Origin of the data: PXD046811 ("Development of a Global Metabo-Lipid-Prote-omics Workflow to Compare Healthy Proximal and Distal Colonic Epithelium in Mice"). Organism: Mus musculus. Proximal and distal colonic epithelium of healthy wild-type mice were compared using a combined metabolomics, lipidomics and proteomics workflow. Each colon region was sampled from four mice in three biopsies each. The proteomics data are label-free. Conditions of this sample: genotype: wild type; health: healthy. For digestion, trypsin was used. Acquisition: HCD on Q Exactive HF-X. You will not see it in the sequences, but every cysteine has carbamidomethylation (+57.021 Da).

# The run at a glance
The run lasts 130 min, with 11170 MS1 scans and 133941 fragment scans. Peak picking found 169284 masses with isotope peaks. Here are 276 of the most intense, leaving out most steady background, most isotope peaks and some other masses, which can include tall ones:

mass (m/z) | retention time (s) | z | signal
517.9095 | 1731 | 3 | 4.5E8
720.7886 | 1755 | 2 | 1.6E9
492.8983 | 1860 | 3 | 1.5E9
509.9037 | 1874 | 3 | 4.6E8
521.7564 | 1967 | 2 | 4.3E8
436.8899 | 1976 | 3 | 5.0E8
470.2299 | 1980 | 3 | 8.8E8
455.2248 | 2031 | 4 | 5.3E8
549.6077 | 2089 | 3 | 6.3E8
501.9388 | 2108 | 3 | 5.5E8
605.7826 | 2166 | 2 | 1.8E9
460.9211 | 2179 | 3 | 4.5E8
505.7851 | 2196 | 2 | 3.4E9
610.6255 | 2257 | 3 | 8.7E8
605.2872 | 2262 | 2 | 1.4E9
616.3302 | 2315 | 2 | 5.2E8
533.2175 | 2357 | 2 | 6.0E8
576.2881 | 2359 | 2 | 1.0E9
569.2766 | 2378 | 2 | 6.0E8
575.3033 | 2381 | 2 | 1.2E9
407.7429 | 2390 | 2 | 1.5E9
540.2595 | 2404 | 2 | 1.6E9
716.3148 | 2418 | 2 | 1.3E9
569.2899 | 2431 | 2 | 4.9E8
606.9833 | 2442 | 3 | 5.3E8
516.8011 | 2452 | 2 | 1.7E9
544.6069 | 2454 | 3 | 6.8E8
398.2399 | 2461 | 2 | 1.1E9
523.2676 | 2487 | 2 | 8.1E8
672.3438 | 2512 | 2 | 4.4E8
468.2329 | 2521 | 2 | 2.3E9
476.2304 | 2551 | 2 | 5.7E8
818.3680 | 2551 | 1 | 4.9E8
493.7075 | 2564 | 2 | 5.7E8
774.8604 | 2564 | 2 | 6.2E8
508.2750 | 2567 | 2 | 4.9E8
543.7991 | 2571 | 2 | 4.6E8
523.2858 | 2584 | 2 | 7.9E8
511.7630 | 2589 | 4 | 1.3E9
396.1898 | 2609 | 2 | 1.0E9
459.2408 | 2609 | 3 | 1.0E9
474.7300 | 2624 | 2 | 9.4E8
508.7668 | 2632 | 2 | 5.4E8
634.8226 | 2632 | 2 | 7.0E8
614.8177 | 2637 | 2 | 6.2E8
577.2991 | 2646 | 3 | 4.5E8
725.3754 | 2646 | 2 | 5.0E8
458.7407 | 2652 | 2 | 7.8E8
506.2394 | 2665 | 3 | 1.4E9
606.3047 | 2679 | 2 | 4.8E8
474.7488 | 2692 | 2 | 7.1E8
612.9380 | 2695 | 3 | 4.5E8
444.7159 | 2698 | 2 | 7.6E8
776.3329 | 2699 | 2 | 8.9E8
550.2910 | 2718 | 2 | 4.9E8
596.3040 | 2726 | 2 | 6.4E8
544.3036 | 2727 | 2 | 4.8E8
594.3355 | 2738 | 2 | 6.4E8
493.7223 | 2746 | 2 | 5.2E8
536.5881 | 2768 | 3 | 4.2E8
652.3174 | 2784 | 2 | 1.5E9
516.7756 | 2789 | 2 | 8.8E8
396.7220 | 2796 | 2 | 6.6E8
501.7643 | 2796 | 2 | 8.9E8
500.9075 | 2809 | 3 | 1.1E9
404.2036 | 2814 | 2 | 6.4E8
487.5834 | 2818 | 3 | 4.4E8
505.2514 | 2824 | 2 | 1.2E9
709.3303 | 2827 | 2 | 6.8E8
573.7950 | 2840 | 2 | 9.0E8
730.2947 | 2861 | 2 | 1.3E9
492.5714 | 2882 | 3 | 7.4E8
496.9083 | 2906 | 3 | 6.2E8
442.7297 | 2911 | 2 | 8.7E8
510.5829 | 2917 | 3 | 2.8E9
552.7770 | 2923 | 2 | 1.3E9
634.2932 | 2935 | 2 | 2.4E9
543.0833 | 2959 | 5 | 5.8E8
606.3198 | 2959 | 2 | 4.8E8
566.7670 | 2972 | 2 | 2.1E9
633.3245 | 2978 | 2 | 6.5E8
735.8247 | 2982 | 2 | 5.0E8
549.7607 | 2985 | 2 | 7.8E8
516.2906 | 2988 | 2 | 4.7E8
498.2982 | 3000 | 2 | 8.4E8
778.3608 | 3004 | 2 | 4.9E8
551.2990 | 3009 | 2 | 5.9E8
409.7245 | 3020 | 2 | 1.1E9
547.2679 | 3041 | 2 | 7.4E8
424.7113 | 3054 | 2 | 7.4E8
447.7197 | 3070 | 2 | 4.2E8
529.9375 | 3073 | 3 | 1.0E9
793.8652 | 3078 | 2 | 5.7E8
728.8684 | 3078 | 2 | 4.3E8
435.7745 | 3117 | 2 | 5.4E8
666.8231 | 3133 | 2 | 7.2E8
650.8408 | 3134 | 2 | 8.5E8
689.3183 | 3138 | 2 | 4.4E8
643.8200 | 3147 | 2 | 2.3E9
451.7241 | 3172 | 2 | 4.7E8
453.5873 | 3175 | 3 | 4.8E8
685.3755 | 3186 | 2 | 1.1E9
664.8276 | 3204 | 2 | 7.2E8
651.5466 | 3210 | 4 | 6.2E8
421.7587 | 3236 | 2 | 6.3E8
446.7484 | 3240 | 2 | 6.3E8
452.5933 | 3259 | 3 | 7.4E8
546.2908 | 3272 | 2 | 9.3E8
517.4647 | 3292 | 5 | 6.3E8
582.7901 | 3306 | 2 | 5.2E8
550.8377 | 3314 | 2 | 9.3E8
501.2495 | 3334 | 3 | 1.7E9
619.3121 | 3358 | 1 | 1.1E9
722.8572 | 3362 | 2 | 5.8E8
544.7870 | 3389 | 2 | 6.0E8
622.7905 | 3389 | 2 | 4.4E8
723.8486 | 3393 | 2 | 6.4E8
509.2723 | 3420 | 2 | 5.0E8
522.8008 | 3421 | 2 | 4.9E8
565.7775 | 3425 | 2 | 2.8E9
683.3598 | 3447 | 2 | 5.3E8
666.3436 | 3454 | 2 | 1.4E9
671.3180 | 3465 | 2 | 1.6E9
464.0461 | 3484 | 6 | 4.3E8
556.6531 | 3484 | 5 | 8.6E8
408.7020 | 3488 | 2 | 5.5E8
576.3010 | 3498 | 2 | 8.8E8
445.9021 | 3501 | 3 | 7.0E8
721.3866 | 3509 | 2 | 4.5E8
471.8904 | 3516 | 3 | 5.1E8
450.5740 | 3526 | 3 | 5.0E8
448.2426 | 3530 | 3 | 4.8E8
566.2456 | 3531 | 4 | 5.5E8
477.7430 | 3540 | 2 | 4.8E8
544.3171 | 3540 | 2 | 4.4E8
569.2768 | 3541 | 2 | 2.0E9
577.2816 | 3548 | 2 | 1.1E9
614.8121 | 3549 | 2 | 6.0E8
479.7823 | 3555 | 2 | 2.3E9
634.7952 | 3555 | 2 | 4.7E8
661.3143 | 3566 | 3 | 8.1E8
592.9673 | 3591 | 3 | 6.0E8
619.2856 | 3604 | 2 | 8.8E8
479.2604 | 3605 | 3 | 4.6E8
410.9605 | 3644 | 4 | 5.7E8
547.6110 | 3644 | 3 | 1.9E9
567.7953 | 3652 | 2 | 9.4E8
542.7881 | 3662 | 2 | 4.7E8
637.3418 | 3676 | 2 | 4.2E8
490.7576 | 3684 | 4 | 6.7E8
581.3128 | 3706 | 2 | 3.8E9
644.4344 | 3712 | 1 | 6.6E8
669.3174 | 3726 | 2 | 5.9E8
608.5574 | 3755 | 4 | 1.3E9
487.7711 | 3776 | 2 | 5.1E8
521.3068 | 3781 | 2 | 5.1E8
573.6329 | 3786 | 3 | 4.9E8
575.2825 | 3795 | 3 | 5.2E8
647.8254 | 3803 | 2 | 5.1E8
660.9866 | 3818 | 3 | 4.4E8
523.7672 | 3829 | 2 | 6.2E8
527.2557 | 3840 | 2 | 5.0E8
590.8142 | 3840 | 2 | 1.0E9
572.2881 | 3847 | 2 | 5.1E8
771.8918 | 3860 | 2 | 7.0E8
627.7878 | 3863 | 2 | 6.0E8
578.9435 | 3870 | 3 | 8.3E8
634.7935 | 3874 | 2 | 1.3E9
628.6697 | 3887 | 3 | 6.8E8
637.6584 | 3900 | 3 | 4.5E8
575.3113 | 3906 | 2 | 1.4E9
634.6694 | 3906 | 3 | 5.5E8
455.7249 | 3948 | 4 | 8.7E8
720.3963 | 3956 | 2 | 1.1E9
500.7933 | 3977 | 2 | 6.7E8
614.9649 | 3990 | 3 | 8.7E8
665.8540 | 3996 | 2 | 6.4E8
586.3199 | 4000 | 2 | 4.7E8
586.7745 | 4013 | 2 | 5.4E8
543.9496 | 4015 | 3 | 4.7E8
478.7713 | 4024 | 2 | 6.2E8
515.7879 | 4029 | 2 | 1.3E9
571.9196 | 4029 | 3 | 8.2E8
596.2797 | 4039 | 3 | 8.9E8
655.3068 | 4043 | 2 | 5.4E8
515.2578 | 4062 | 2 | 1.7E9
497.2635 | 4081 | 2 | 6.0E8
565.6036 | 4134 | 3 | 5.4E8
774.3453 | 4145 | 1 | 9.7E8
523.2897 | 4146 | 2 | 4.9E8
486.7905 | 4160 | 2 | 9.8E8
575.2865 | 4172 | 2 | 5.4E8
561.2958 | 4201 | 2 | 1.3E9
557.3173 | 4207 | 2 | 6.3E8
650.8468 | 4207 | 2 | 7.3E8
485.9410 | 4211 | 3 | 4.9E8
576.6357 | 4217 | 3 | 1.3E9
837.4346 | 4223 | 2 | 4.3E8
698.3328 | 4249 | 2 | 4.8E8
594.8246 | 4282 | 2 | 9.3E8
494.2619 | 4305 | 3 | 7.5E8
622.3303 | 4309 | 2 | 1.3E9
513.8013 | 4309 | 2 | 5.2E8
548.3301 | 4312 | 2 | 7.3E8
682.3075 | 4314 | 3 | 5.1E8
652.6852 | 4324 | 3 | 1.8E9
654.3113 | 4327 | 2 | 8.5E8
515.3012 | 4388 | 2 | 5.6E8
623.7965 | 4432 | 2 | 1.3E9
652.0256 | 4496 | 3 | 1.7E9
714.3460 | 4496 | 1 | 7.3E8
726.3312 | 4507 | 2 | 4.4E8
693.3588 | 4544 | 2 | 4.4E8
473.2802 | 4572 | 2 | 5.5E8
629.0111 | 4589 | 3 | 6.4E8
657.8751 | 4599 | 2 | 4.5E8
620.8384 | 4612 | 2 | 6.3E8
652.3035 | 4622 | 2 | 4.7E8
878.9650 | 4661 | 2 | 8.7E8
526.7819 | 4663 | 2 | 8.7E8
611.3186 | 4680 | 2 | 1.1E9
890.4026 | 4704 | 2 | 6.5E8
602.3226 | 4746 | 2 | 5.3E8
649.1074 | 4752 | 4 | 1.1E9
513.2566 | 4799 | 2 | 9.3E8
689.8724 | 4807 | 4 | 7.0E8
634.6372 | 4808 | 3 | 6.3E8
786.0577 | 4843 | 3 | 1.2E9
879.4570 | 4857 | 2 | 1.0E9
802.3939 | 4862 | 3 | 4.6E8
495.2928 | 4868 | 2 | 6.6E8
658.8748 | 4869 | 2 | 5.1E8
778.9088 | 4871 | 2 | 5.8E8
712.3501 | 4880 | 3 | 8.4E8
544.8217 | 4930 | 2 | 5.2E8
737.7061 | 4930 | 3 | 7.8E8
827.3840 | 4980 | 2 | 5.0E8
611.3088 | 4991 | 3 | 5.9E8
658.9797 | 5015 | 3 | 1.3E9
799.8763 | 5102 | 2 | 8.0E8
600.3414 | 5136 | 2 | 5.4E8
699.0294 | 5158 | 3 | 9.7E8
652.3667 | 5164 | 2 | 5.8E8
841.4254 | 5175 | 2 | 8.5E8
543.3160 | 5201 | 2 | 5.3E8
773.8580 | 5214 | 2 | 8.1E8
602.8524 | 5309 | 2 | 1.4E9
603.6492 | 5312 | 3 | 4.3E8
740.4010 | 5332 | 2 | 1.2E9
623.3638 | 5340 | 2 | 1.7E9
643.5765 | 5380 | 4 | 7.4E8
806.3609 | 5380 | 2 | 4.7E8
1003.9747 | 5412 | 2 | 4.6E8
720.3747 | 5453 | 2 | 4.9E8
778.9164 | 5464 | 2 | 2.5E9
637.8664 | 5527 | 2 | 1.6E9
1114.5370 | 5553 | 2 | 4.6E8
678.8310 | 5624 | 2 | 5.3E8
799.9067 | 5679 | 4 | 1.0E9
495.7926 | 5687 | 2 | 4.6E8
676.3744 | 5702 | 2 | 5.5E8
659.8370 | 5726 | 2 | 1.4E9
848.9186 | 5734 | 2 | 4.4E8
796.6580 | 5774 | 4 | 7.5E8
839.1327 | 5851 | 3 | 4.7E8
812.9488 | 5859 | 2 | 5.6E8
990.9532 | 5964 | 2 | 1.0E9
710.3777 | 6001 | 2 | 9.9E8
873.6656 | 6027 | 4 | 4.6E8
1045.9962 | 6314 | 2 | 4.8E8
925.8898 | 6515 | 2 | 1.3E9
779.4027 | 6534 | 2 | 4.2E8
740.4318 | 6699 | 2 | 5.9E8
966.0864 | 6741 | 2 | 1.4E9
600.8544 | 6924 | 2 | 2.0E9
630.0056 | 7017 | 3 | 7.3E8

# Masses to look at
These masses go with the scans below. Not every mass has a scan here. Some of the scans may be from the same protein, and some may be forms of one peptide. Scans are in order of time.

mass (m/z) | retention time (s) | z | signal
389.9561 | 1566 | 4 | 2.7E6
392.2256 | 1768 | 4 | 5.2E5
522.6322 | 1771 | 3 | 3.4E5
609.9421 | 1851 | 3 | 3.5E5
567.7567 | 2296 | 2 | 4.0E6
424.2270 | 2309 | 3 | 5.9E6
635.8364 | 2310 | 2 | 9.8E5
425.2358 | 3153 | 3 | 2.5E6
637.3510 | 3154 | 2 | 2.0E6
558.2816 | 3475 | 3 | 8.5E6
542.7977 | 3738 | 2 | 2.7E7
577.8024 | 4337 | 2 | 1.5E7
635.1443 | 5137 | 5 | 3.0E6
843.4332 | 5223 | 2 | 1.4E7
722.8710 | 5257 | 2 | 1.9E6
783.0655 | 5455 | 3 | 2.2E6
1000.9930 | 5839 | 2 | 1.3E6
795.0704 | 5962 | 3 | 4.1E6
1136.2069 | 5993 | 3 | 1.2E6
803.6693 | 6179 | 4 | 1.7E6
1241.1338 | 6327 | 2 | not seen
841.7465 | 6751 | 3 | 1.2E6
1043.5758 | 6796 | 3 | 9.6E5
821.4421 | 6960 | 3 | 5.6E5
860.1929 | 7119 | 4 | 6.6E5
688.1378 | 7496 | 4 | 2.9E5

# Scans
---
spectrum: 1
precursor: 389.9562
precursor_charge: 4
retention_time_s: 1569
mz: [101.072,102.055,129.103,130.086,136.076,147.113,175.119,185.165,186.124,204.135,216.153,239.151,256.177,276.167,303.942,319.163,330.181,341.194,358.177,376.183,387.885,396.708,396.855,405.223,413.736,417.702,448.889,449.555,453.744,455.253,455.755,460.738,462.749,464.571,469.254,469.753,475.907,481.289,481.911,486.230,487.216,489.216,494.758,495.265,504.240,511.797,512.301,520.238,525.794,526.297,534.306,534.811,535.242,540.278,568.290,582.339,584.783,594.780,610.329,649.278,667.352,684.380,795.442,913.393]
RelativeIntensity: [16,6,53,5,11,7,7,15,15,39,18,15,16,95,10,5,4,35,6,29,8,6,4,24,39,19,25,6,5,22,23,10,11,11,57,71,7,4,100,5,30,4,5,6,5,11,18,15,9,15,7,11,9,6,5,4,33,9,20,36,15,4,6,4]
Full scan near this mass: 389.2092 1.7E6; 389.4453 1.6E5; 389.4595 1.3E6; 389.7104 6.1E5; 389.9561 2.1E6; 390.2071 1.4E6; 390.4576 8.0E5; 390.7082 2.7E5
Peak assignments: {"175.119": "y_1", "276.167": "y_2", "520.238": "y_4", "649.278": "y_5", "417.702": "y_7²⁺", "594.780": "y_11²⁺", "396.855": "y_11³⁺", "448.889": "y_12³⁺", "481.911": "y_13³⁺", "185.165": "a_2", "540.278": "int(PGAEGK)", "102.055": "imm. E"}
Best hit: IVRPGAEGKEEDTR
Match probability: 0.99
Protein: Protein OS-9 (Os9, Q8K2C7)

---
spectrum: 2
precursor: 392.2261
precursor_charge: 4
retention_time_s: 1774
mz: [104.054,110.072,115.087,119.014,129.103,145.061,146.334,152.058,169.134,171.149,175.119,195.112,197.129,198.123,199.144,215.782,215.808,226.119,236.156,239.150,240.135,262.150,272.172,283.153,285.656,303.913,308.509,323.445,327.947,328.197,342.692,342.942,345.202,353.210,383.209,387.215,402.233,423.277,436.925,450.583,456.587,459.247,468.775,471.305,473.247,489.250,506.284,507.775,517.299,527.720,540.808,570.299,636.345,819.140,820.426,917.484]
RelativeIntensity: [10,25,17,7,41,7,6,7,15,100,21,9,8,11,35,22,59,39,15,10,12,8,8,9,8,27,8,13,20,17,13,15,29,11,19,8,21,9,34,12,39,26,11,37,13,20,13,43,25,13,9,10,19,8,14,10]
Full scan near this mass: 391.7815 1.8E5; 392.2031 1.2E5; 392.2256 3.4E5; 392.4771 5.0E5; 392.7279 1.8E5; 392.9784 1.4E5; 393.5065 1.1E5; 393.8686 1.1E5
Peak assignments: {"402.233": "y_4", "636.345": "y_6", "820.426": "y_8", "917.484": "y_9", "459.247": "y_9²⁺", "507.775": "y_10²⁺", "456.587": "y_13³⁺", "342.692": "y_13⁴⁺", "199.144": "b_2", "129.103": "y_1-H2O", "171.149": "a_2", "110.072": "imm. H", "342.942": "y_13⁴⁺ iso1"}
Best hit: VVPQKPPPSPHPTGK
Match probability: 0.90
Protein: a variant or close relative of Protein OS-9 (Os9, Q8K2C7)

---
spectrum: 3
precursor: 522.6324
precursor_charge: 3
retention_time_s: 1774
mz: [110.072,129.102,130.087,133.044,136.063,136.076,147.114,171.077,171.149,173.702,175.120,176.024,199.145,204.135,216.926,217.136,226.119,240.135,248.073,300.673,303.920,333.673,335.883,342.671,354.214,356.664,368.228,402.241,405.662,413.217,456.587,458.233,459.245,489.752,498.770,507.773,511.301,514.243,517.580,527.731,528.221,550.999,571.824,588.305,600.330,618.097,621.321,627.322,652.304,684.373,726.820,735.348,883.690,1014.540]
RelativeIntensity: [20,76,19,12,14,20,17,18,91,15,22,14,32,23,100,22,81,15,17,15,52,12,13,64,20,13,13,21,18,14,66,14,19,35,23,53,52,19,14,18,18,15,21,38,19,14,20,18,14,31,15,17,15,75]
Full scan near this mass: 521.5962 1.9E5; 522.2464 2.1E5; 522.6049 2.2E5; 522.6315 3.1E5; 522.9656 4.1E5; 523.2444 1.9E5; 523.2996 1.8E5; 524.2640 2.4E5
The same neutral mass as scan 2, in a different charge state and at about the same time. Recurring here: that scan's b_2, y_4, y_9²⁺, y_10²⁺ and y_13³⁺.
Peak assignments: {"147.114": "y_1", "204.135": "y_2", "402.241": "y_4", "459.245": "y_9²⁺", "1014.540": "y_10", "507.773": "y_10²⁺", "571.824": "y_11²⁺", "684.373": "y_13²⁺", "456.587": "y_13³⁺", "199.145": "b_2", "129.102": "y_1-H2O", "130.087": "y_1-NH3", "498.770": "y_10-H2O²⁺", "171.149": "a_2", "354.214": "int(PQK)", "110.072": "imm. H"}
Best hit: VVPQKPPPSPHPTGK
Match probability: 0.99
Protein: a variant or close relative of Protein OS-9 (Os9, Q8K2C7)

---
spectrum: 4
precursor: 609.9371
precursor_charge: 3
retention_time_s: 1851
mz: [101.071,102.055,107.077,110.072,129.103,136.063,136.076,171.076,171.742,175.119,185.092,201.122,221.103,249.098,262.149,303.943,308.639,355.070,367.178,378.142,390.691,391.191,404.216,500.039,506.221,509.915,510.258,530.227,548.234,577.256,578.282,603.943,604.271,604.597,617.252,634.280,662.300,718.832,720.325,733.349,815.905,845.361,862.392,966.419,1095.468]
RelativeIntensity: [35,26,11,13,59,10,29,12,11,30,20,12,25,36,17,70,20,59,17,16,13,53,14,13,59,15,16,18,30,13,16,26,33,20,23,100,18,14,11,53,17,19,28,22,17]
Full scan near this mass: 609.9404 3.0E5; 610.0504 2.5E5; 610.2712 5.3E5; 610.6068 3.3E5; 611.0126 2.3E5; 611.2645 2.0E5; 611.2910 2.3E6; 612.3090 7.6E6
Peak assignments: {"175.119": "y_1", "391.191": "y_3", "506.221": "y_4", "634.280": "y_5", "733.349": "y_6", "367.178": "y_6²⁺", "862.392": "y_7", "249.098": "b_2", "378.142": "b_3", "966.419": "b_8", "1095.468": "b_9", "548.234": "b_9²⁺", "617.252": "y_5-NH3", "308.639": "y_5-H2O²⁺", "845.361": "y_7-NH3", "221.103": "a_2", "101.071": "imm. Q", "102.055": "imm. E", "110.072": "imm. H"}
Best hit: (pyro)-QHEEKTTEEVQDTDR
Match probability: 0.99
Protein: Protein OS-9 (Os9, Q8K2C7)

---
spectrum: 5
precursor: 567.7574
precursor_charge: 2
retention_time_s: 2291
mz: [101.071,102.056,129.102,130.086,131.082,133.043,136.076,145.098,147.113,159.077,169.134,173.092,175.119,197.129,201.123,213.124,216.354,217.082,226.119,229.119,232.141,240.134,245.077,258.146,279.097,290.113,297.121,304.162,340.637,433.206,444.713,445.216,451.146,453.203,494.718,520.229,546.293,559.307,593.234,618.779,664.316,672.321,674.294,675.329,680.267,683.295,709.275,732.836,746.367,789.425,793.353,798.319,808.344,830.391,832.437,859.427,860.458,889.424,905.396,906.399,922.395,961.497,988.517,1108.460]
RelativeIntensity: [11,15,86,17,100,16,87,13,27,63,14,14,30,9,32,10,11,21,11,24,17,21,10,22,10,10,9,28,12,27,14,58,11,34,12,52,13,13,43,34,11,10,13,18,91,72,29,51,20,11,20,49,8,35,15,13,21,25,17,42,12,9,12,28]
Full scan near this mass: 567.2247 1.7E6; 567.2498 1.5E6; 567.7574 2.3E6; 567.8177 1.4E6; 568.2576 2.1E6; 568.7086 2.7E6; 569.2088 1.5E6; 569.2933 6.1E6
Peak assignments: {"175.119": "y_1", "304.162": "y_2", "433.206": "y_3", "546.293": "y_4", "675.329": "y_5", "746.367": "y_6", "906.399": "y_7", "229.119": "b_2", "201.123": "a_2", "102.056": "imm. E", "133.043": "imm. C(cam)"}
Best hit: VECAEIEER
Match probability: 0.90
Protein: GA-binding protein subunit beta-1 (Gabpb1, Q00420)

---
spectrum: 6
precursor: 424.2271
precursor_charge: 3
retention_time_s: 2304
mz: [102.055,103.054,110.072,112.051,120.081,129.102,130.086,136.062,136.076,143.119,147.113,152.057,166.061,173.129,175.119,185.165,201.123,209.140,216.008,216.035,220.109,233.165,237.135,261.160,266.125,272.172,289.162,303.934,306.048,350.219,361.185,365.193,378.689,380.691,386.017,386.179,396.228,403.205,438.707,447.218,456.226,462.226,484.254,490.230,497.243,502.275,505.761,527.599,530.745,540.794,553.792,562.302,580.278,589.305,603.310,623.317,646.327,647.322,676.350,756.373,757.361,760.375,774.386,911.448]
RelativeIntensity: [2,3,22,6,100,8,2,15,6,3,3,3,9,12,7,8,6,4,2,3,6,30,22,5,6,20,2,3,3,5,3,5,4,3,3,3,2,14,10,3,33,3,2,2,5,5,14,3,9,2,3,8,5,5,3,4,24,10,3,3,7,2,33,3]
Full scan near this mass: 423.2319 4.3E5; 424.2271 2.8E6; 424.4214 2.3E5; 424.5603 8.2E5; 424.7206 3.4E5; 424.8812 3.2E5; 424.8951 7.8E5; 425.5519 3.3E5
Peak assignments: {"175.119": "y_1", "289.162": "y_2", "403.205": "y_3", "502.275": "y_4", "589.305": "y_5", "646.327": "y_6", "774.386": "y_7", "911.448": "y_8", "456.226": "y_8²⁺", "505.761": "y_9²⁺", "562.302": "y_10²⁺", "261.160": "b_2", "386.179": "y_3-NH3", "756.373": "y_7-H2O", "757.361": "y_7-NH3", "378.689": "y_7-H2O²⁺", "447.218": "y_8-H2O²⁺", "497.243": "y_9-NH3²⁺", "553.792": "y_10-NH3²⁺", "233.165": "a_2", "209.140": "int(VH-CO)", "237.135": "int(VH)", "266.125": "int(HQ)", "350.219": "int(LVH)", "365.193": "int(VHQ)", "110.072": "imm. H", "120.081": "imm. F"}
Best hit: FLVHQGSVNNR
Match probability: 0.99
Protein: Collagen alpha-4(VI) chain (Col6a4, A2AX52)

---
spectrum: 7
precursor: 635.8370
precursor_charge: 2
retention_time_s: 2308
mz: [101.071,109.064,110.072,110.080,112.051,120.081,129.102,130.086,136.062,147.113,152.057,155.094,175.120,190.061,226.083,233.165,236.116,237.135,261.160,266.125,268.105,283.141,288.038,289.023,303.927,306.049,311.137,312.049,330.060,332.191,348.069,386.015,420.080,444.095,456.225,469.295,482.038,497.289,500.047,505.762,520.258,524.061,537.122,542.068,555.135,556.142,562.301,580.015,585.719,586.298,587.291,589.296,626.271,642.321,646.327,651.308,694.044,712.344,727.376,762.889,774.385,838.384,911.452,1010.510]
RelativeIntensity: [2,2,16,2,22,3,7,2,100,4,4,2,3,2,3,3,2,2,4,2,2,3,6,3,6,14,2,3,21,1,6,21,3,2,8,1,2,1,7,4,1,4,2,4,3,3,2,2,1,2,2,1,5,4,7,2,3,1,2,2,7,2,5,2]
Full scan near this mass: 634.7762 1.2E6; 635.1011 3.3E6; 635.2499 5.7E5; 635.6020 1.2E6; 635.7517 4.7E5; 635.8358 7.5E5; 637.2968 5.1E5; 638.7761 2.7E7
Same neutral mass as scan 6, in a different charge state and at about the same time. The peaks in common include that scan's y_1, y_5, y_6, y_7, y_8, y_8²⁺, y_9²⁺ and y_10²⁺.
Peak assignments: {"175.120": "y_1", "589.296": "y_5", "646.327": "y_6", "774.385": "y_7", "911.452": "y_8", "456.225": "y_8²⁺", "1010.510": "y_9", "505.762": "y_9²⁺", "562.301": "y_10²⁺", "261.160": "b_2", "497.289": "b_4", "233.165": "a_2", "469.295": "a_4", "101.071": "imm. Q", "110.072": "imm. H", "120.081": "imm. F"}
Best hit: FLVHQGSVNNR
Match probability: 0.99
Protein: Collagen alpha-4(VI) chain (Col6a4, A2AX52)

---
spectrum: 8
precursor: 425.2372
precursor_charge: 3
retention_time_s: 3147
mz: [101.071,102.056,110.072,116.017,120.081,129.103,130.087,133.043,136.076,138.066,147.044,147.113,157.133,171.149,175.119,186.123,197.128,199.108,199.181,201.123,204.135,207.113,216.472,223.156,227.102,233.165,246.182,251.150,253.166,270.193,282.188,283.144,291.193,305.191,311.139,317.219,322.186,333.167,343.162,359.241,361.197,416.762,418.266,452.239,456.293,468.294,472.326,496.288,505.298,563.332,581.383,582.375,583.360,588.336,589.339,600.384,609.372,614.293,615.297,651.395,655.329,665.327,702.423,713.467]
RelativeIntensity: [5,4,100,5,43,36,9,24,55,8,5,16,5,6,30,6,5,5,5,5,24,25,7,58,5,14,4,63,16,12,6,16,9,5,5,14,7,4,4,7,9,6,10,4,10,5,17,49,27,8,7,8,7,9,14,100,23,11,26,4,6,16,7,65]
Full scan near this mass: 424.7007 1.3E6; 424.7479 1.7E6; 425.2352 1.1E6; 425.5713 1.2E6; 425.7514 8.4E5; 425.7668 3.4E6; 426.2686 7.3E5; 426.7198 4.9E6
Peak assignments: {"147.113": "y_1", "204.135": "y_2", "317.219": "y_3", "418.266": "y_4", "505.298": "y_5", "665.327": "y_6", "333.167": "y_6²⁺", "270.193": "b_2", "496.288": "b_4", "609.372": "b_5", "305.191": "b_5²⁺", "129.103": "y_1-H2O", "130.087": "y_1-NH3", "186.123": "y_2-H2O", "201.123": "y_4-NH3²⁺", "253.166": "b_2-NH3", "175.119": "b_3-H2O²⁺", "468.294": "a_4", "102.056": "imm. E", "133.043": "imm. C(cam)"}
Best hit: LRPELCSTLGK
Match probability: 0.99
Protein: Collagen alpha-4(VI) chain (Col6a4, A2AX52)

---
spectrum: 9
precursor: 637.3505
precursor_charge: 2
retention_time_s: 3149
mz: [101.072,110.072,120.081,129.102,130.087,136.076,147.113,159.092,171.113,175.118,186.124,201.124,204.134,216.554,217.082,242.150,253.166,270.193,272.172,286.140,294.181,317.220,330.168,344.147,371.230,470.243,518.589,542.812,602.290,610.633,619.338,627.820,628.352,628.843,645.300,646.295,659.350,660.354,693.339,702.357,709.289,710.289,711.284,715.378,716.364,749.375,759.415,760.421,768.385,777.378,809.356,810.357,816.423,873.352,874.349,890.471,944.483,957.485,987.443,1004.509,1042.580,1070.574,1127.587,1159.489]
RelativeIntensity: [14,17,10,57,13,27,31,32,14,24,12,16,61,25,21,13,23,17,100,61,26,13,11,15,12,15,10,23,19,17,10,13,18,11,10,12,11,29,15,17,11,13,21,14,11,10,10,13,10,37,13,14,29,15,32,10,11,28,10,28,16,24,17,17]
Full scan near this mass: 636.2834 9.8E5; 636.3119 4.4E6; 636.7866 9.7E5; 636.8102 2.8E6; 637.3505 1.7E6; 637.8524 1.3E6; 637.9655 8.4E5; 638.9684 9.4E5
The same neutral mass as scan 8, at another charge and at about the same time. The peaks in common include scan 8's b_2, y_1, y_2 and y_3.
Peak assignments: {"147.113": "y_1", "204.134": "y_2", "317.220": "y_3", "1004.509": "y_9", "270.193": "b_2", "957.485": "b_8", "1070.574": "b_9", "1127.587": "b_10", "129.102": "y_1-H2O", "130.087": "y_1-NH3", "186.124": "y_2-H2O", "253.166": "b_2-NH3", "470.243": "b_8-H2O²⁺", "1042.580": "a_9", "628.352": "precursor-H2O²⁺", "628.843": "precursor-NH3²⁺"}
Best hit: LRPELCSTLGK
Match probability: 0.90
Protein: Collagen alpha-4(VI) chain (Col6a4, A2AX52)
Probable co-eluting peptide: TDLQTITNDPR/2 at m/z 637.33, with y_1 175.118, b_2 217.082, y_2 272.172, b_3 330.168, y_5 602.290, y_6 715.378, y_7 816.423, y_8 944.483

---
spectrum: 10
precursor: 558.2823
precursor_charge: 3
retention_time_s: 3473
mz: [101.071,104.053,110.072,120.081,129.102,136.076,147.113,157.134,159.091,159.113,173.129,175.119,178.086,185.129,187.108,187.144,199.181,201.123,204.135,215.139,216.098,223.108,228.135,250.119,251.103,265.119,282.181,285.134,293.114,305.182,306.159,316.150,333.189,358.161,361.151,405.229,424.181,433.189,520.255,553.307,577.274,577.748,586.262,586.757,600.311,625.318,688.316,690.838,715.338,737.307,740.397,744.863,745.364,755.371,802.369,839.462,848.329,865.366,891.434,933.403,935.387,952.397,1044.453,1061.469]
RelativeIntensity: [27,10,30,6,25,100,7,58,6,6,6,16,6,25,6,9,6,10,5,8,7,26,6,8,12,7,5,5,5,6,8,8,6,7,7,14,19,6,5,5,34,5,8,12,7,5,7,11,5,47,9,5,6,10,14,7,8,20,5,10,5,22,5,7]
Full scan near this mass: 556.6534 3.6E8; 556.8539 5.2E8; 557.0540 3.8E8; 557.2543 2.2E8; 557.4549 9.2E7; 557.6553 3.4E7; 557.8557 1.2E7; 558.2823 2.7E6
Peak assignments: {"147.113": "y_1", "204.135": "y_2", "305.182": "y_3", "600.311": "y_6", "715.338": "y_7", "802.369": "y_8", "933.403": "y_9", "1061.469": "y_10", "688.316": "y_13²⁺", "744.863": "y_14²⁺", "185.129": "b_2", "129.102": "y_1-H2O", "187.108": "y_2-NH3", "586.262": "y_11-H2O²⁺", "586.757": "y_11-NH3²⁺", "157.134": "a_2", "101.071": "imm. Q", "104.053": "imm. M", "110.072": "imm. H", "745.364": "y_14²⁺ iso1"}
Best hit: AILSVQQMSDGTHTGK
Match probability: 0.99
Protein: Collagen alpha-4(VI) chain (Col6a4, A2AX52)

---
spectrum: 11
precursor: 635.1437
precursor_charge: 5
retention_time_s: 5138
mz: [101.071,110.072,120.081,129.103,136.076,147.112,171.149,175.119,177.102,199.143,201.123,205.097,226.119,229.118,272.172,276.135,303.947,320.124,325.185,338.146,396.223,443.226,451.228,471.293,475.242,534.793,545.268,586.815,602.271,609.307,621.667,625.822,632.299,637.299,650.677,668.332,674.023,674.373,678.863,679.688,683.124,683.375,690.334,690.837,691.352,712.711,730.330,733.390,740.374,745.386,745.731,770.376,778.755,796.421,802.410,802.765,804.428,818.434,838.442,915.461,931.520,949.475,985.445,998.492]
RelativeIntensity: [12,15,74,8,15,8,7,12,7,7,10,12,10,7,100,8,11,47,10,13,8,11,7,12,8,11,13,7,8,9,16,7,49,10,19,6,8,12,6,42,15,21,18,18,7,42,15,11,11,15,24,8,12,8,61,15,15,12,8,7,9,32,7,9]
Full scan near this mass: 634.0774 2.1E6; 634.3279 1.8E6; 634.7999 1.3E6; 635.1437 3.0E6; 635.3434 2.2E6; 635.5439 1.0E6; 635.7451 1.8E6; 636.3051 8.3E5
Peak assignments: {"175.119": "y_1", "796.421": "y_13²⁺", "621.667": "y_16³⁺", "650.677": "y_17³⁺", "679.688": "y_18³⁺", "712.711": "y_19³⁺", "745.731": "y_20³⁺", "778.755": "y_21³⁺", "443.226": "b_5", "668.332": "b_7", "838.442": "b_9", "325.185": "int(VPQ)", "396.223": "int(PQVA)", "101.071": "imm. Q", "110.072": "imm. H"}
Best hit: ASQGVPQVAVVVSSGLTEDHIREPAEALRR
Match probability: 0.90
Protein: Collagen alpha-4(VI) chain (Col6a4, A2AX52)
Probable co-eluting peptide: DGFFGLSASDPR/2 at m/z 634.80, with y_2 272.172, b_3 320.124, y_5 545.268, y_6 632.299, b_6 637.299, y_7 745.386, y_8 802.410, y_9 949.475

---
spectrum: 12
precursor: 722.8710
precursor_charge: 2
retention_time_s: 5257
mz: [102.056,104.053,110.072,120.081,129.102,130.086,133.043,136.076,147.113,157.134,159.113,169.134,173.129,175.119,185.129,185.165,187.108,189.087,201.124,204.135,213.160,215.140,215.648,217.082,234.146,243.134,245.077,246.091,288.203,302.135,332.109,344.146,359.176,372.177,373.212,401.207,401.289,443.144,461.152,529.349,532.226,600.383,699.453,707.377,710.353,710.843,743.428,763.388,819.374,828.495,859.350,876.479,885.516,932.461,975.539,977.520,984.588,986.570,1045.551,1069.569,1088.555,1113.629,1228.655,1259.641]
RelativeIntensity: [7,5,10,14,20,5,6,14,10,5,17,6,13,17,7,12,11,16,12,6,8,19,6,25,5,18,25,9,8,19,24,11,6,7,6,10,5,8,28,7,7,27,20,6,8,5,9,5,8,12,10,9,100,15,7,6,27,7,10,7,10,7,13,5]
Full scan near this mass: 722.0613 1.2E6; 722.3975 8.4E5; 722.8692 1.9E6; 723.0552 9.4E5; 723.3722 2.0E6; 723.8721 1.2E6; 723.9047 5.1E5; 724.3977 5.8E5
Peak assignments: {"175.119": "y_1", "288.203": "y_2", "401.289": "y_3", "529.349": "y_4", "600.383": "y_5", "699.453": "y_6", "828.495": "y_7", "885.516": "y_8", "984.588": "y_9", "1113.629": "y_10", "1228.655": "y_11", "217.082": "b_2", "332.109": "b_3", "461.152": "b_4", "443.144": "b_4-H2O", "189.087": "a_2", "245.077": "int(ED)", "344.146": "int(DEV)", "102.056": "imm. E"}
Best hit: SEDEVGEVAQILR
Match probability: 0.99
Protein: Collagen alpha-4(VI) chain (Col6a4, A2AX52)

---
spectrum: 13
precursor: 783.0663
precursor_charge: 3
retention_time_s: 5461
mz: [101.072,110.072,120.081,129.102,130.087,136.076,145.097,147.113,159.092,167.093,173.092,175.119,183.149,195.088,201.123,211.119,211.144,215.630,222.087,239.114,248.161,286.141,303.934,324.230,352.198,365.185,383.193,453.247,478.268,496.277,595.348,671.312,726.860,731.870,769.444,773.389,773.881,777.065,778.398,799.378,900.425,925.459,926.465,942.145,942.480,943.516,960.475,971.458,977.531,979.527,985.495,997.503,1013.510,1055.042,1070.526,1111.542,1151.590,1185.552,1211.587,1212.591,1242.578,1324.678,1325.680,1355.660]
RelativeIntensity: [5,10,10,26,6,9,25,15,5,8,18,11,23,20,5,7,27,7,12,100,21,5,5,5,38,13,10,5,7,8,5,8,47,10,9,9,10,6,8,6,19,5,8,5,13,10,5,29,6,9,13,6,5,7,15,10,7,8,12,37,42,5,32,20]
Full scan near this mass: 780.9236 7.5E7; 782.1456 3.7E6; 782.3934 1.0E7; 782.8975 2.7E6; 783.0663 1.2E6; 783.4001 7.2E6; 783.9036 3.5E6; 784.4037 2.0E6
Peak assignments: {"147.113": "y_1", "977.531": "y_9", "1055.042": "y_19²⁺", "239.114": "b_2", "129.102": "y_1-H2O", "130.087": "y_1-NH3", "211.119": "a_2", "777.065": "precursor-H2O³⁺", "110.072": "imm. H", "120.081": "imm. F"}
Best hit: THTMLGTEEEKLFDAPLSISK
Match probability: 0.60
Protein: WASH complex subunit 1 (Washc1, Q8VDD8), if the peptide is right
Probable co-eluting peptide: LPIGDVATQYFADR/2 at m/z 783.40, with y_1 175.119, b_2 211.144, b_3 324.230, b_5 496.277, b_6 595.348, y_5 671.312, y_6 799.378, y_7 900.425, y_8 971.458, y_9 1070.526, y_10 1185.552, y_11 1242.578, y_12 1355.660

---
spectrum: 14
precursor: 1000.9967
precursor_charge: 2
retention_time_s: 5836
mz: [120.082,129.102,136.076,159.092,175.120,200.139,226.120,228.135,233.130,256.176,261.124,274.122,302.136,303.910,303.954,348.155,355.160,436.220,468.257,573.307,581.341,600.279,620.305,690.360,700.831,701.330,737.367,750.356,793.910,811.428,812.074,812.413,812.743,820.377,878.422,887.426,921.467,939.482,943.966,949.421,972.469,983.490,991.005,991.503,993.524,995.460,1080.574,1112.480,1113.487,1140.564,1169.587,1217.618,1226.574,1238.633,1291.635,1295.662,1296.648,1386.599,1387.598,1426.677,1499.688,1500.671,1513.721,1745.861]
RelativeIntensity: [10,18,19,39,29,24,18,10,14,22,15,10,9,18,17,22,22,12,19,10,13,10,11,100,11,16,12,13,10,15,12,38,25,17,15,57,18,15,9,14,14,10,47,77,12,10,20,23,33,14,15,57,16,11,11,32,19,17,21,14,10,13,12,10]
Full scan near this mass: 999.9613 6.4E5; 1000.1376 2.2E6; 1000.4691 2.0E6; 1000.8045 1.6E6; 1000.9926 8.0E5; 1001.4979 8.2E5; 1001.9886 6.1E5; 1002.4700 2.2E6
Peak assignments: {"175.120": "y_1", "993.524": "y_9", "1080.574": "y_10", "1238.633": "y_12", "1295.662": "y_13", "1426.677": "y_14", "1513.721": "y_15", "887.426": "y_17²⁺", "943.966": "y_18²⁺", "228.135": "b_2", "820.377": "b_8", "878.422": "y_17-H2O²⁺", "200.139": "a_2", "348.155": "int(PYS)", "120.082": "imm. F", "136.076": "imm. Y"}
Best hit: NLPYSMGGTSTGSALEFIR
Match probability: 0.99
Protein: Collagen alpha-4(VI) chain (Col6a4, A2AX52)
Probable co-eluting peptide: RVPDITECKEGDVLCIYEAEMQWR/3 at m/z 999.80, with b_2 256.176, b_4 468.257, b_5 581.341, b_7 811.428, y_7 949.421, y_8 1112.480

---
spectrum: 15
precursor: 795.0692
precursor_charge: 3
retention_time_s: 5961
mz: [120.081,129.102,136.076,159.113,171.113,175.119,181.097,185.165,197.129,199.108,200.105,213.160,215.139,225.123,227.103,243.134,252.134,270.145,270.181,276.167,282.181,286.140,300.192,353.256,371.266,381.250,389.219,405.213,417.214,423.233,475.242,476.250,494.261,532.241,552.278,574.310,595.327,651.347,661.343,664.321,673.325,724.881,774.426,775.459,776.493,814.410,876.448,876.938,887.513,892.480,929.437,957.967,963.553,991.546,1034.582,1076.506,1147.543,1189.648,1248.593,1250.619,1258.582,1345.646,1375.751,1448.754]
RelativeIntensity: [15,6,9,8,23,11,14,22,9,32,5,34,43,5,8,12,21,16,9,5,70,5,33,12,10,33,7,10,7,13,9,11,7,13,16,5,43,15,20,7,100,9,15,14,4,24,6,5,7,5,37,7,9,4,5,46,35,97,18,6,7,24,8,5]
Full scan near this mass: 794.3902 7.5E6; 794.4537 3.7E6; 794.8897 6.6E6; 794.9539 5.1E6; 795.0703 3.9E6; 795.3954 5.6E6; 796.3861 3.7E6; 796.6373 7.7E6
Peak assignments: {"175.119": "y_1", "475.242": "y_3", "574.310": "y_4", "661.343": "y_5", "774.426": "y_6", "887.513": "y_7", "1034.582": "y_8", "1448.754": "y_12", "724.881": "y_12²⁺", "957.967": "y_16²⁺", "270.181": "b_3", "129.102": "a_2", "120.081": "imm. F", "136.076": "imm. Y"}
Best hit: VGLAQYSDTPTSEFLLSVYHR
Match probability: 0.90
Protein: Collagen alpha-4(VI) chain (Col6a4, A2AX52)
Probable co-eluting peptide: ELPTAFDYVEFTR/2 at m/z 794.39, with b_2 243.134, y_2 276.167, y_3 423.233, y_4 552.278, y_5 651.347, y_6 814.410, y_7 929.437, y_8 1076.506, y_9 1147.543, y_10 1248.593, y_11 1345.646

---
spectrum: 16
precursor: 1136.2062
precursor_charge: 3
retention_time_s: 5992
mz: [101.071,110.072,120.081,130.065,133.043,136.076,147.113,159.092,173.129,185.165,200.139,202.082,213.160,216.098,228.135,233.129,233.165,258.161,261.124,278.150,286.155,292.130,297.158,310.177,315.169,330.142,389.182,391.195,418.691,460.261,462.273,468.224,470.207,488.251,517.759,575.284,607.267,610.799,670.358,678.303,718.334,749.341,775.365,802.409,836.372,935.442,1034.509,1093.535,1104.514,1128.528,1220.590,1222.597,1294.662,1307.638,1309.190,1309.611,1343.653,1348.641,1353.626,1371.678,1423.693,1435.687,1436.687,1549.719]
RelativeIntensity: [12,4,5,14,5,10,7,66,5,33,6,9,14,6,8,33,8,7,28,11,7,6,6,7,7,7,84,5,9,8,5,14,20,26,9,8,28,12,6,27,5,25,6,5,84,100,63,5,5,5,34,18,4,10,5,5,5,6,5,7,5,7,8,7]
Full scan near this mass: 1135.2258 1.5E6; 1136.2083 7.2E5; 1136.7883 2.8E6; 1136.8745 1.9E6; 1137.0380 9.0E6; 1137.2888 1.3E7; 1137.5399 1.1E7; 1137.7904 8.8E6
Peak assignments: {"1294.662": "y_11", "1222.597": "y_21²⁺", "1307.638": "y_23²⁺", "1371.678": "y_25²⁺", "233.165": "a_2", "120.081": "imm. F", "133.043": "imm. C(cam)", "136.076": "imm. Y"}
Best hit: FLCDEGAGISGDYIDRVDEPVSCSYVLTIR
Match probability: 0.60
Protein: Protein OS-9 (Os9, Q8K2C7), if the peptide is right

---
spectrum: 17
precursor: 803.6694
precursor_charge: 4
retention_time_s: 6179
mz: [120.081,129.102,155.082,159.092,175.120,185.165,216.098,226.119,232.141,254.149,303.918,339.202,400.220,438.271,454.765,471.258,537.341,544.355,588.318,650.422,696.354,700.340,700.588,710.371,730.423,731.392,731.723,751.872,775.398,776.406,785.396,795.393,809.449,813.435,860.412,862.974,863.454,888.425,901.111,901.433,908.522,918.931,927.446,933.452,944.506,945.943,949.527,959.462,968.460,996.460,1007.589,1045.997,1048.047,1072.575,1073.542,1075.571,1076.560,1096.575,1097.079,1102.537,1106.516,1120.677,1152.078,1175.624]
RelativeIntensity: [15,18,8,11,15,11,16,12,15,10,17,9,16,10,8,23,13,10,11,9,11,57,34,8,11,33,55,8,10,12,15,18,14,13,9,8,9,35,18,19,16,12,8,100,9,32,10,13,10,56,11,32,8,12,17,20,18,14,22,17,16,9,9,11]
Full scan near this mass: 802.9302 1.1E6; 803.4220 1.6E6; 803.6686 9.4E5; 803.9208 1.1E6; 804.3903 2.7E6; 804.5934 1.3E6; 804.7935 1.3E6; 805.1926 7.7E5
Peak assignments: {"175.120": "y_1", "544.355": "y_4", "730.423": "y_6", "944.506": "y_8", "1072.575": "y_9", "751.872": "y_13²⁺", "795.393": "y_14²⁺", "888.425": "y_16²⁺", "945.943": "y_17²⁺", "996.460": "y_18²⁺", "1045.997": "y_19²⁺", "1102.537": "y_20²⁺", "1152.078": "y_21²⁺", "471.258": "b_5", "809.449": "b_8", "908.522": "b_9", "454.765": "b_9²⁺", "1007.589": "b_10", "1120.677": "b_11", "254.149": "int(GVP)", "339.202": "int(PQI)", "400.220": "int(KDGV)", "438.271": "int(VPQI)", "537.341": "int(PQIVV)", "650.422": "int(PQIVVL)"}
Best hit: AKDGVPQIVVLVTDGESSDEVQDVADQLKR isolated at M+1
Match probability: 0.99
Protein: Collagen alpha-4(VI) chain (Col6a4, A2AX52)

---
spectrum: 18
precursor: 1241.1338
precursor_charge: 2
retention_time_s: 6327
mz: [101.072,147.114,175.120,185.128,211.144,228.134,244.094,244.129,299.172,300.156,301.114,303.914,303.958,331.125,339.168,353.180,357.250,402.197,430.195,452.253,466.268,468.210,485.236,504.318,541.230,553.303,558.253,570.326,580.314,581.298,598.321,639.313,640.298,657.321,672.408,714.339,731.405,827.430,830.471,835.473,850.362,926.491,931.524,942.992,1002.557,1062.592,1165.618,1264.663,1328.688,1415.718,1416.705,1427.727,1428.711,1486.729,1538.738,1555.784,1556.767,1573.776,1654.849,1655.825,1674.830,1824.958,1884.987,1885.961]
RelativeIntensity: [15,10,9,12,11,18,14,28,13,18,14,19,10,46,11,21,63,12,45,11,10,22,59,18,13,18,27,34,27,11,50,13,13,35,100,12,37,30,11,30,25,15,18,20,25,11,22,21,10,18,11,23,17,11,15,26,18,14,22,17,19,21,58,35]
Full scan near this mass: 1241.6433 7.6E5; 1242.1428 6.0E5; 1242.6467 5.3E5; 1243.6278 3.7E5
Peak assignments: {"147.114": "y_1", "357.250": "y_3", "504.318": "y_4", "672.408": "y_6", "835.473": "y_7", "1062.592": "y_9", "1264.663": "y_11", "1427.727": "y_12", "1555.784": "y_13", "1654.849": "y_14", "1824.958": "y_16", "331.125": "b_3", "430.195": "b_4", "558.253": "b_5", "657.321": "b_6", "714.339": "b_7", "827.430": "b_8", "926.491": "b_9", "931.524": "y_8-NH3", "541.230": "b_5-NH3", "639.313": "b_6-H2O", "640.298": "b_6-NH3", "402.197": "a_4", "211.144": "int(PL)", "228.134": "int(QV)", "244.094": "int(DQ)", "101.072": "imm. Q"}
Best hit: SDQVQVGLVQYSDNIYPAFPLK
Match probability: 0.99
Protein: Collagen alpha-4(VI) chain (Col6a4, A2AX52)

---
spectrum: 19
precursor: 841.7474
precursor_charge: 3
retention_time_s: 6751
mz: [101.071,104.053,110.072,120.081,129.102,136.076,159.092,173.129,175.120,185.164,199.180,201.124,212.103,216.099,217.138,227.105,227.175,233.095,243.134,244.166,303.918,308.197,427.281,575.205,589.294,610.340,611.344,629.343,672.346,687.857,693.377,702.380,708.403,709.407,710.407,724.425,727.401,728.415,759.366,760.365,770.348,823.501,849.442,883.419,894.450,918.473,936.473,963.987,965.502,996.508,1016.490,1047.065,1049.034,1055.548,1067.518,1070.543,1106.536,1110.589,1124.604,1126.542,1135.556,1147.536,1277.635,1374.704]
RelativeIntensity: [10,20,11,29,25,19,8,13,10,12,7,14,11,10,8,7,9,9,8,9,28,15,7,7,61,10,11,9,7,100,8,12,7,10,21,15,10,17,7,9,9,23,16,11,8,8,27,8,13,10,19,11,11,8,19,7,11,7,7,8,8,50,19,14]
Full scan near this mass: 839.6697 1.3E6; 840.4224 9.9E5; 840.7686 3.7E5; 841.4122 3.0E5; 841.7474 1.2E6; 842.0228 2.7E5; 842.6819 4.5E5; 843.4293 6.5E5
Peak assignments: {"175.120": "y_1", "589.294": "y_5", "702.380": "y_6", "849.442": "y_7", "936.473": "y_8", "1067.518": "y_9", "1277.635": "y_11", "1374.704": "y_12", "687.857": "y_12²⁺", "759.366": "b_6", "1016.490": "b_9", "1147.536": "b_10", "918.473": "y_8-H2O", "173.129": "int(LS-CO)", "201.124": "int(LS)", "227.105": "int(PE)", "308.197": "int(PPL)", "104.053": "imm. M", "120.081": "imm. F", "760.365": "b_6 iso1"}
Best hit: KLCPEMLSGMPPLMSFIPESTR isolated at M+2
Match probability: 0.90
Protein: Collagen alpha-4(VI) chain (Col6a4, A2AX52)

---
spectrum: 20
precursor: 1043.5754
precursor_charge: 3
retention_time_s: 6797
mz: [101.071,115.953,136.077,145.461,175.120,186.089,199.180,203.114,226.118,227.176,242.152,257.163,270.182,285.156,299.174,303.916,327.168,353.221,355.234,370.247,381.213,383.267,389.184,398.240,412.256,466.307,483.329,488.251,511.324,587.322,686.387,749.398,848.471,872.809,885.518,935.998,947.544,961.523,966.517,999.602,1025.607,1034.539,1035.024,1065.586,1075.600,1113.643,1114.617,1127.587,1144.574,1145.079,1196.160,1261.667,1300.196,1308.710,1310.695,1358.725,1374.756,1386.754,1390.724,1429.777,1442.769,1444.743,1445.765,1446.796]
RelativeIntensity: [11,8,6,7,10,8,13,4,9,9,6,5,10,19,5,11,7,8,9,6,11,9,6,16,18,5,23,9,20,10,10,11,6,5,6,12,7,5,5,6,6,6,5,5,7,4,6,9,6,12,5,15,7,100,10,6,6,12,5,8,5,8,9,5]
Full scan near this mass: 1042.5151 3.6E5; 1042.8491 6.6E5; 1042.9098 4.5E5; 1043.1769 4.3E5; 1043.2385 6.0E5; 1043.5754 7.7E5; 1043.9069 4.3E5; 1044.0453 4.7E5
Peak assignments: {"175.120": "y_1", "885.518": "y_8", "1113.643": "y_10", "1444.743": "y_13", "1114.617": "y_21²⁺", "1196.160": "y_22²⁺", "1308.710": "y_24²⁺", "1386.754": "y_26²⁺", "227.176": "b_2", "355.234": "b_3", "412.256": "b_4", "511.324": "b_5", "1300.196": "y_24-NH3²⁺", "199.180": "a_2", "483.329": "a_5", "285.156": "int(QGV)", "299.174": "int(LQG)", "389.184": "int(PQY)", "398.240": "int(LQGV)", "488.251": "int(VPQY)", "587.322": "int(PQYVV)", "686.387": "int(PQYVVV)", "101.071": "imm. Q", "136.077": "imm. Y"}
Best hit: LLQGVPQYVVVITSGKSEDEVGEVAQILR isolated at M+2
Match probability: 0.90
Protein: Collagen alpha-4(VI) chain (Col6a4, A2AX52)

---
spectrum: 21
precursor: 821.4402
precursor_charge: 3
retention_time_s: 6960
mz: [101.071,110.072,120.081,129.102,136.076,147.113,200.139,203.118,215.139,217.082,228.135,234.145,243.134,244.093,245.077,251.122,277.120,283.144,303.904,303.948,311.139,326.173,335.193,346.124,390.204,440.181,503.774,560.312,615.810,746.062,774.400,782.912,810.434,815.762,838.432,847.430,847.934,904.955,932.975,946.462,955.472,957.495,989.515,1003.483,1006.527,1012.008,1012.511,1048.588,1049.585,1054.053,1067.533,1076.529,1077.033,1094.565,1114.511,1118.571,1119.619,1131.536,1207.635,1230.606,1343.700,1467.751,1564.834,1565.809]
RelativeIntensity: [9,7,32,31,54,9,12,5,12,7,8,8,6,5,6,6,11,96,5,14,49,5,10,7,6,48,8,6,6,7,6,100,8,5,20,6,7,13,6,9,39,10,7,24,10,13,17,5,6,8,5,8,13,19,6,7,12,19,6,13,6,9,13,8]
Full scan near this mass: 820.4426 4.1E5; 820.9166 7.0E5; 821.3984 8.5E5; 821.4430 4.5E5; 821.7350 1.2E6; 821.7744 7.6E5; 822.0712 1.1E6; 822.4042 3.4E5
Peak assignments: {"946.462": "y_8", "1003.483": "y_9", "1131.536": "y_10", "1230.606": "y_11", "615.810": "y_11²⁺", "1343.700": "y_12", "932.975": "y_16²⁺", "989.515": "y_17²⁺", "1054.053": "y_18²⁺", "228.135": "b_2", "1006.527": "b_8", "503.774": "b_8²⁺", "1119.619": "b_9", "560.312": "b_9²⁺", "1114.511": "y_10-NH3", "200.139": "a_2", "815.762": "precursor-NH3³⁺", "390.204": "int(EIF)", "101.071": "imm. Q", "120.081": "imm. F"}
Best hit: NLKEIFFNILVQGAEEANKER
Match probability: 0.99
Protein: Protein OS-9 (Os9, Q8K2C7)
Probable co-eluting peptide: YFEITDEPPYIHFLNTFTSK/3 at m/z 821.40, with y_1 147.113, y_2 234.145, b_2 311.139, y_3 335.193, b_3 440.181, y_7 810.434, y_9 1094.565

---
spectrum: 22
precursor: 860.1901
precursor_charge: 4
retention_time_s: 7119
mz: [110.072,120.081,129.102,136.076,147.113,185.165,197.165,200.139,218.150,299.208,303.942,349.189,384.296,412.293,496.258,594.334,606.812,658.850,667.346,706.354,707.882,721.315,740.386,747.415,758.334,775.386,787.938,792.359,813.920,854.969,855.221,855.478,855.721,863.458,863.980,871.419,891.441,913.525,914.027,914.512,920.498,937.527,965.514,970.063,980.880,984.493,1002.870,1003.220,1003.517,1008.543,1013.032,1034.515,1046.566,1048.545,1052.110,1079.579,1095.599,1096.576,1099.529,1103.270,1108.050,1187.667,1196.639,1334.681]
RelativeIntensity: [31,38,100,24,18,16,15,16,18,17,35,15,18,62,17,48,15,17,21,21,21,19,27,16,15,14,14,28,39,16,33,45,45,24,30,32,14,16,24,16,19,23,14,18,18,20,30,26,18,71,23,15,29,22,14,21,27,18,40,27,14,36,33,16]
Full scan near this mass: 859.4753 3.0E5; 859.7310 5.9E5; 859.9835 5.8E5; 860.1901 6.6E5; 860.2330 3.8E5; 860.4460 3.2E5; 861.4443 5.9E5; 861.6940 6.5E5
Peak assignments: {"1187.667": "y_11", "594.334": "y_11²⁺", "658.850": "y_12²⁺", "740.386": "y_13²⁺", "813.920": "y_14²⁺", "863.458": "y_15²⁺", "1013.032": "y_18²⁺", "1048.545": "y_19²⁺", "758.334": "b_7", "871.419": "b_8", "984.493": "b_9", "1099.529": "b_10", "110.072": "imm. H", "120.081": "imm. F", "136.076": "imm. Y"}
Best hit: CPAQLGMLLDLQAGELVFYEPASGTVLHIHR isolated at M+2
Match probability: 0.55
Alternative assignments: CPAQLGMLLDLQ(deam)AGELVFYEPASGTVLHIHR isolated at M+1 0.35
Protein: B box and SPRY domain-containing protein (Bspry, Q80YW5)

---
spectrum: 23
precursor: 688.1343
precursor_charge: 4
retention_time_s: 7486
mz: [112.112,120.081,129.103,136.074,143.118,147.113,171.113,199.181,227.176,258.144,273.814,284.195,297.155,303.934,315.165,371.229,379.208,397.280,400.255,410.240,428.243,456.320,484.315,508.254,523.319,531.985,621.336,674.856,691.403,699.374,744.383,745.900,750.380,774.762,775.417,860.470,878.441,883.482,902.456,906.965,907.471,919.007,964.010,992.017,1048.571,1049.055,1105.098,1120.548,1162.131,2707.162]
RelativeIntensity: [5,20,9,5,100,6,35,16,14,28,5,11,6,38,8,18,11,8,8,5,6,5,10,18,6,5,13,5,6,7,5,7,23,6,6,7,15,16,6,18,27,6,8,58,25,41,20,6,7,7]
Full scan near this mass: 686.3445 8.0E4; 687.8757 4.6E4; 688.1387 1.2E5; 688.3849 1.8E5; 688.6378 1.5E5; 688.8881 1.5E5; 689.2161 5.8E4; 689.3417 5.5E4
Peak assignments: {"379.208": "y_3", "508.254": "y_4", "621.336": "y_5", "750.380": "y_6", "878.441": "y_7", "1120.548": "y_9", "745.900": "y_12²⁺", "906.965": "y_16²⁺", "992.017": "y_18²⁺", "1048.571": "y_19²⁺", "699.374": "y_19³⁺", "1105.098": "y_20²⁺", "774.762": "y_21³⁺", "860.470": "y_24³⁺", "171.113": "b_2", "258.144": "b_3", "315.165": "b_4", "428.243": "b_5", "297.155": "b_4-H2O", "410.240": "b_5-H2O", "523.319": "b_6-H2O", "143.118": "a_2", "400.255": "a_5", "199.181": "int(LL-CO)", "227.176": "int(LL)", "284.195": "int(GLL)", "371.229": "int(KLE)", "397.280": "int(GLLL)", "120.081": "imm. F", "907.471": "y_16²⁺ iso1"}
Best hit: GLSGLLLIGLGGAHKLEELQELEFGR
Match probability: 0.99
Protein: Collagen alpha-4(VI) chain (Col6a4, A2AX52)

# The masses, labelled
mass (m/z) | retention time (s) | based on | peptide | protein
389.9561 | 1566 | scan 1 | IVRPGAEGKEEDTR | Os9
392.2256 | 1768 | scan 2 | VVPQKPPPSPHPTGK | a variant or close relative of Os9
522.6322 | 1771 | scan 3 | VVPQKPPPSPHPTGK | a variant or close relative of Os9
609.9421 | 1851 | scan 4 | (pyro)-QHEEKTTEEVQDTDR | Os9
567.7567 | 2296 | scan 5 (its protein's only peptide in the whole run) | VECAEIEER | Gabpb1 (rests on one peptide)
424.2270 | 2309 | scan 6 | FLVHQGSVNNR | Col6a4
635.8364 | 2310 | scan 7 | FLVHQGSVNNR | Col6a4
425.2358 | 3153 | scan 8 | LRPELCSTLGK | Col6a4
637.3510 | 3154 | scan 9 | LRPELCSTLGK | Col6a4
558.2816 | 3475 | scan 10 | AILSVQQMSDGTHTGK | Col6a4
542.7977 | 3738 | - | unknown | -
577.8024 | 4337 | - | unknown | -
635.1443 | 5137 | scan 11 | ASQGVPQVAVVVSSGLTEDHIREPAEALRR | Col6a4
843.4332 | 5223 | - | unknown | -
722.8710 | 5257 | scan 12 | SEDEVGEVAQILR | Col6a4
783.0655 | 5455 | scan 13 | THTMLGTEEEKLFDAPLSISK (uncertain) | Washc1, if the peptide is right
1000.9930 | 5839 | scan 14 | NLPYSMGGTSTGSALEFIR | Col6a4
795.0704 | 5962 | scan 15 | VGLAQYSDTPTSEFLLSVYHR | Col6a4
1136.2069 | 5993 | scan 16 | FLCDEGAGISGDYIDRVDEPVSCSYVLTIR (uncertain) | Os9, if the peptide is right
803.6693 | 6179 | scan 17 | AKDGVPQIVVLVTDGESSDEVQDVADQLKR isolated at M+1 | Col6a4
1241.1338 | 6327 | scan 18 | SDQVQVGLVQYSDNIYPAFPLK | Col6a4
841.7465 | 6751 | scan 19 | KLCPEMLSGMPPLMSFIPESTR isolated at M+2 | Col6a4
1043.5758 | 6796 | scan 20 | LLQGVPQYVVVITSGKSEDEVGEVAQILR isolated at M+2 | Col6a4
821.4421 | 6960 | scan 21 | NLKEIFFNILVQGAEEANKER | Os9
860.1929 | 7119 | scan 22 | CPAQLGMLLDLQAGELVFYEPASGTVLHIHR isolated at M+2 (uncertain) | Bspry
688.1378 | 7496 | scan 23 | GLSGLLLIGLGGAHKLEELQELEFGR | Col6a4

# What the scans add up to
- Scans 1, 2, 3, 4 and 21: 4 peptides of Protein OS-9 (Os9, Q8K2C7) or of its close relatives. Scan 16 may belong here too.
- Scans 6, 7, 8, 9, 10, 11, 12, 14, 15, 17, 18, 19, 20 and 23: 12 peptides of Collagen alpha-4(VI) chain (Col6a4, A2AX52). These scans cover residues 71-91, 131-160, 206-216, 269-290, 304-322, 334-363, 530-558, 814-835, 1096-1111, 1287-1297 and 1346-1371 of its 2309 residues.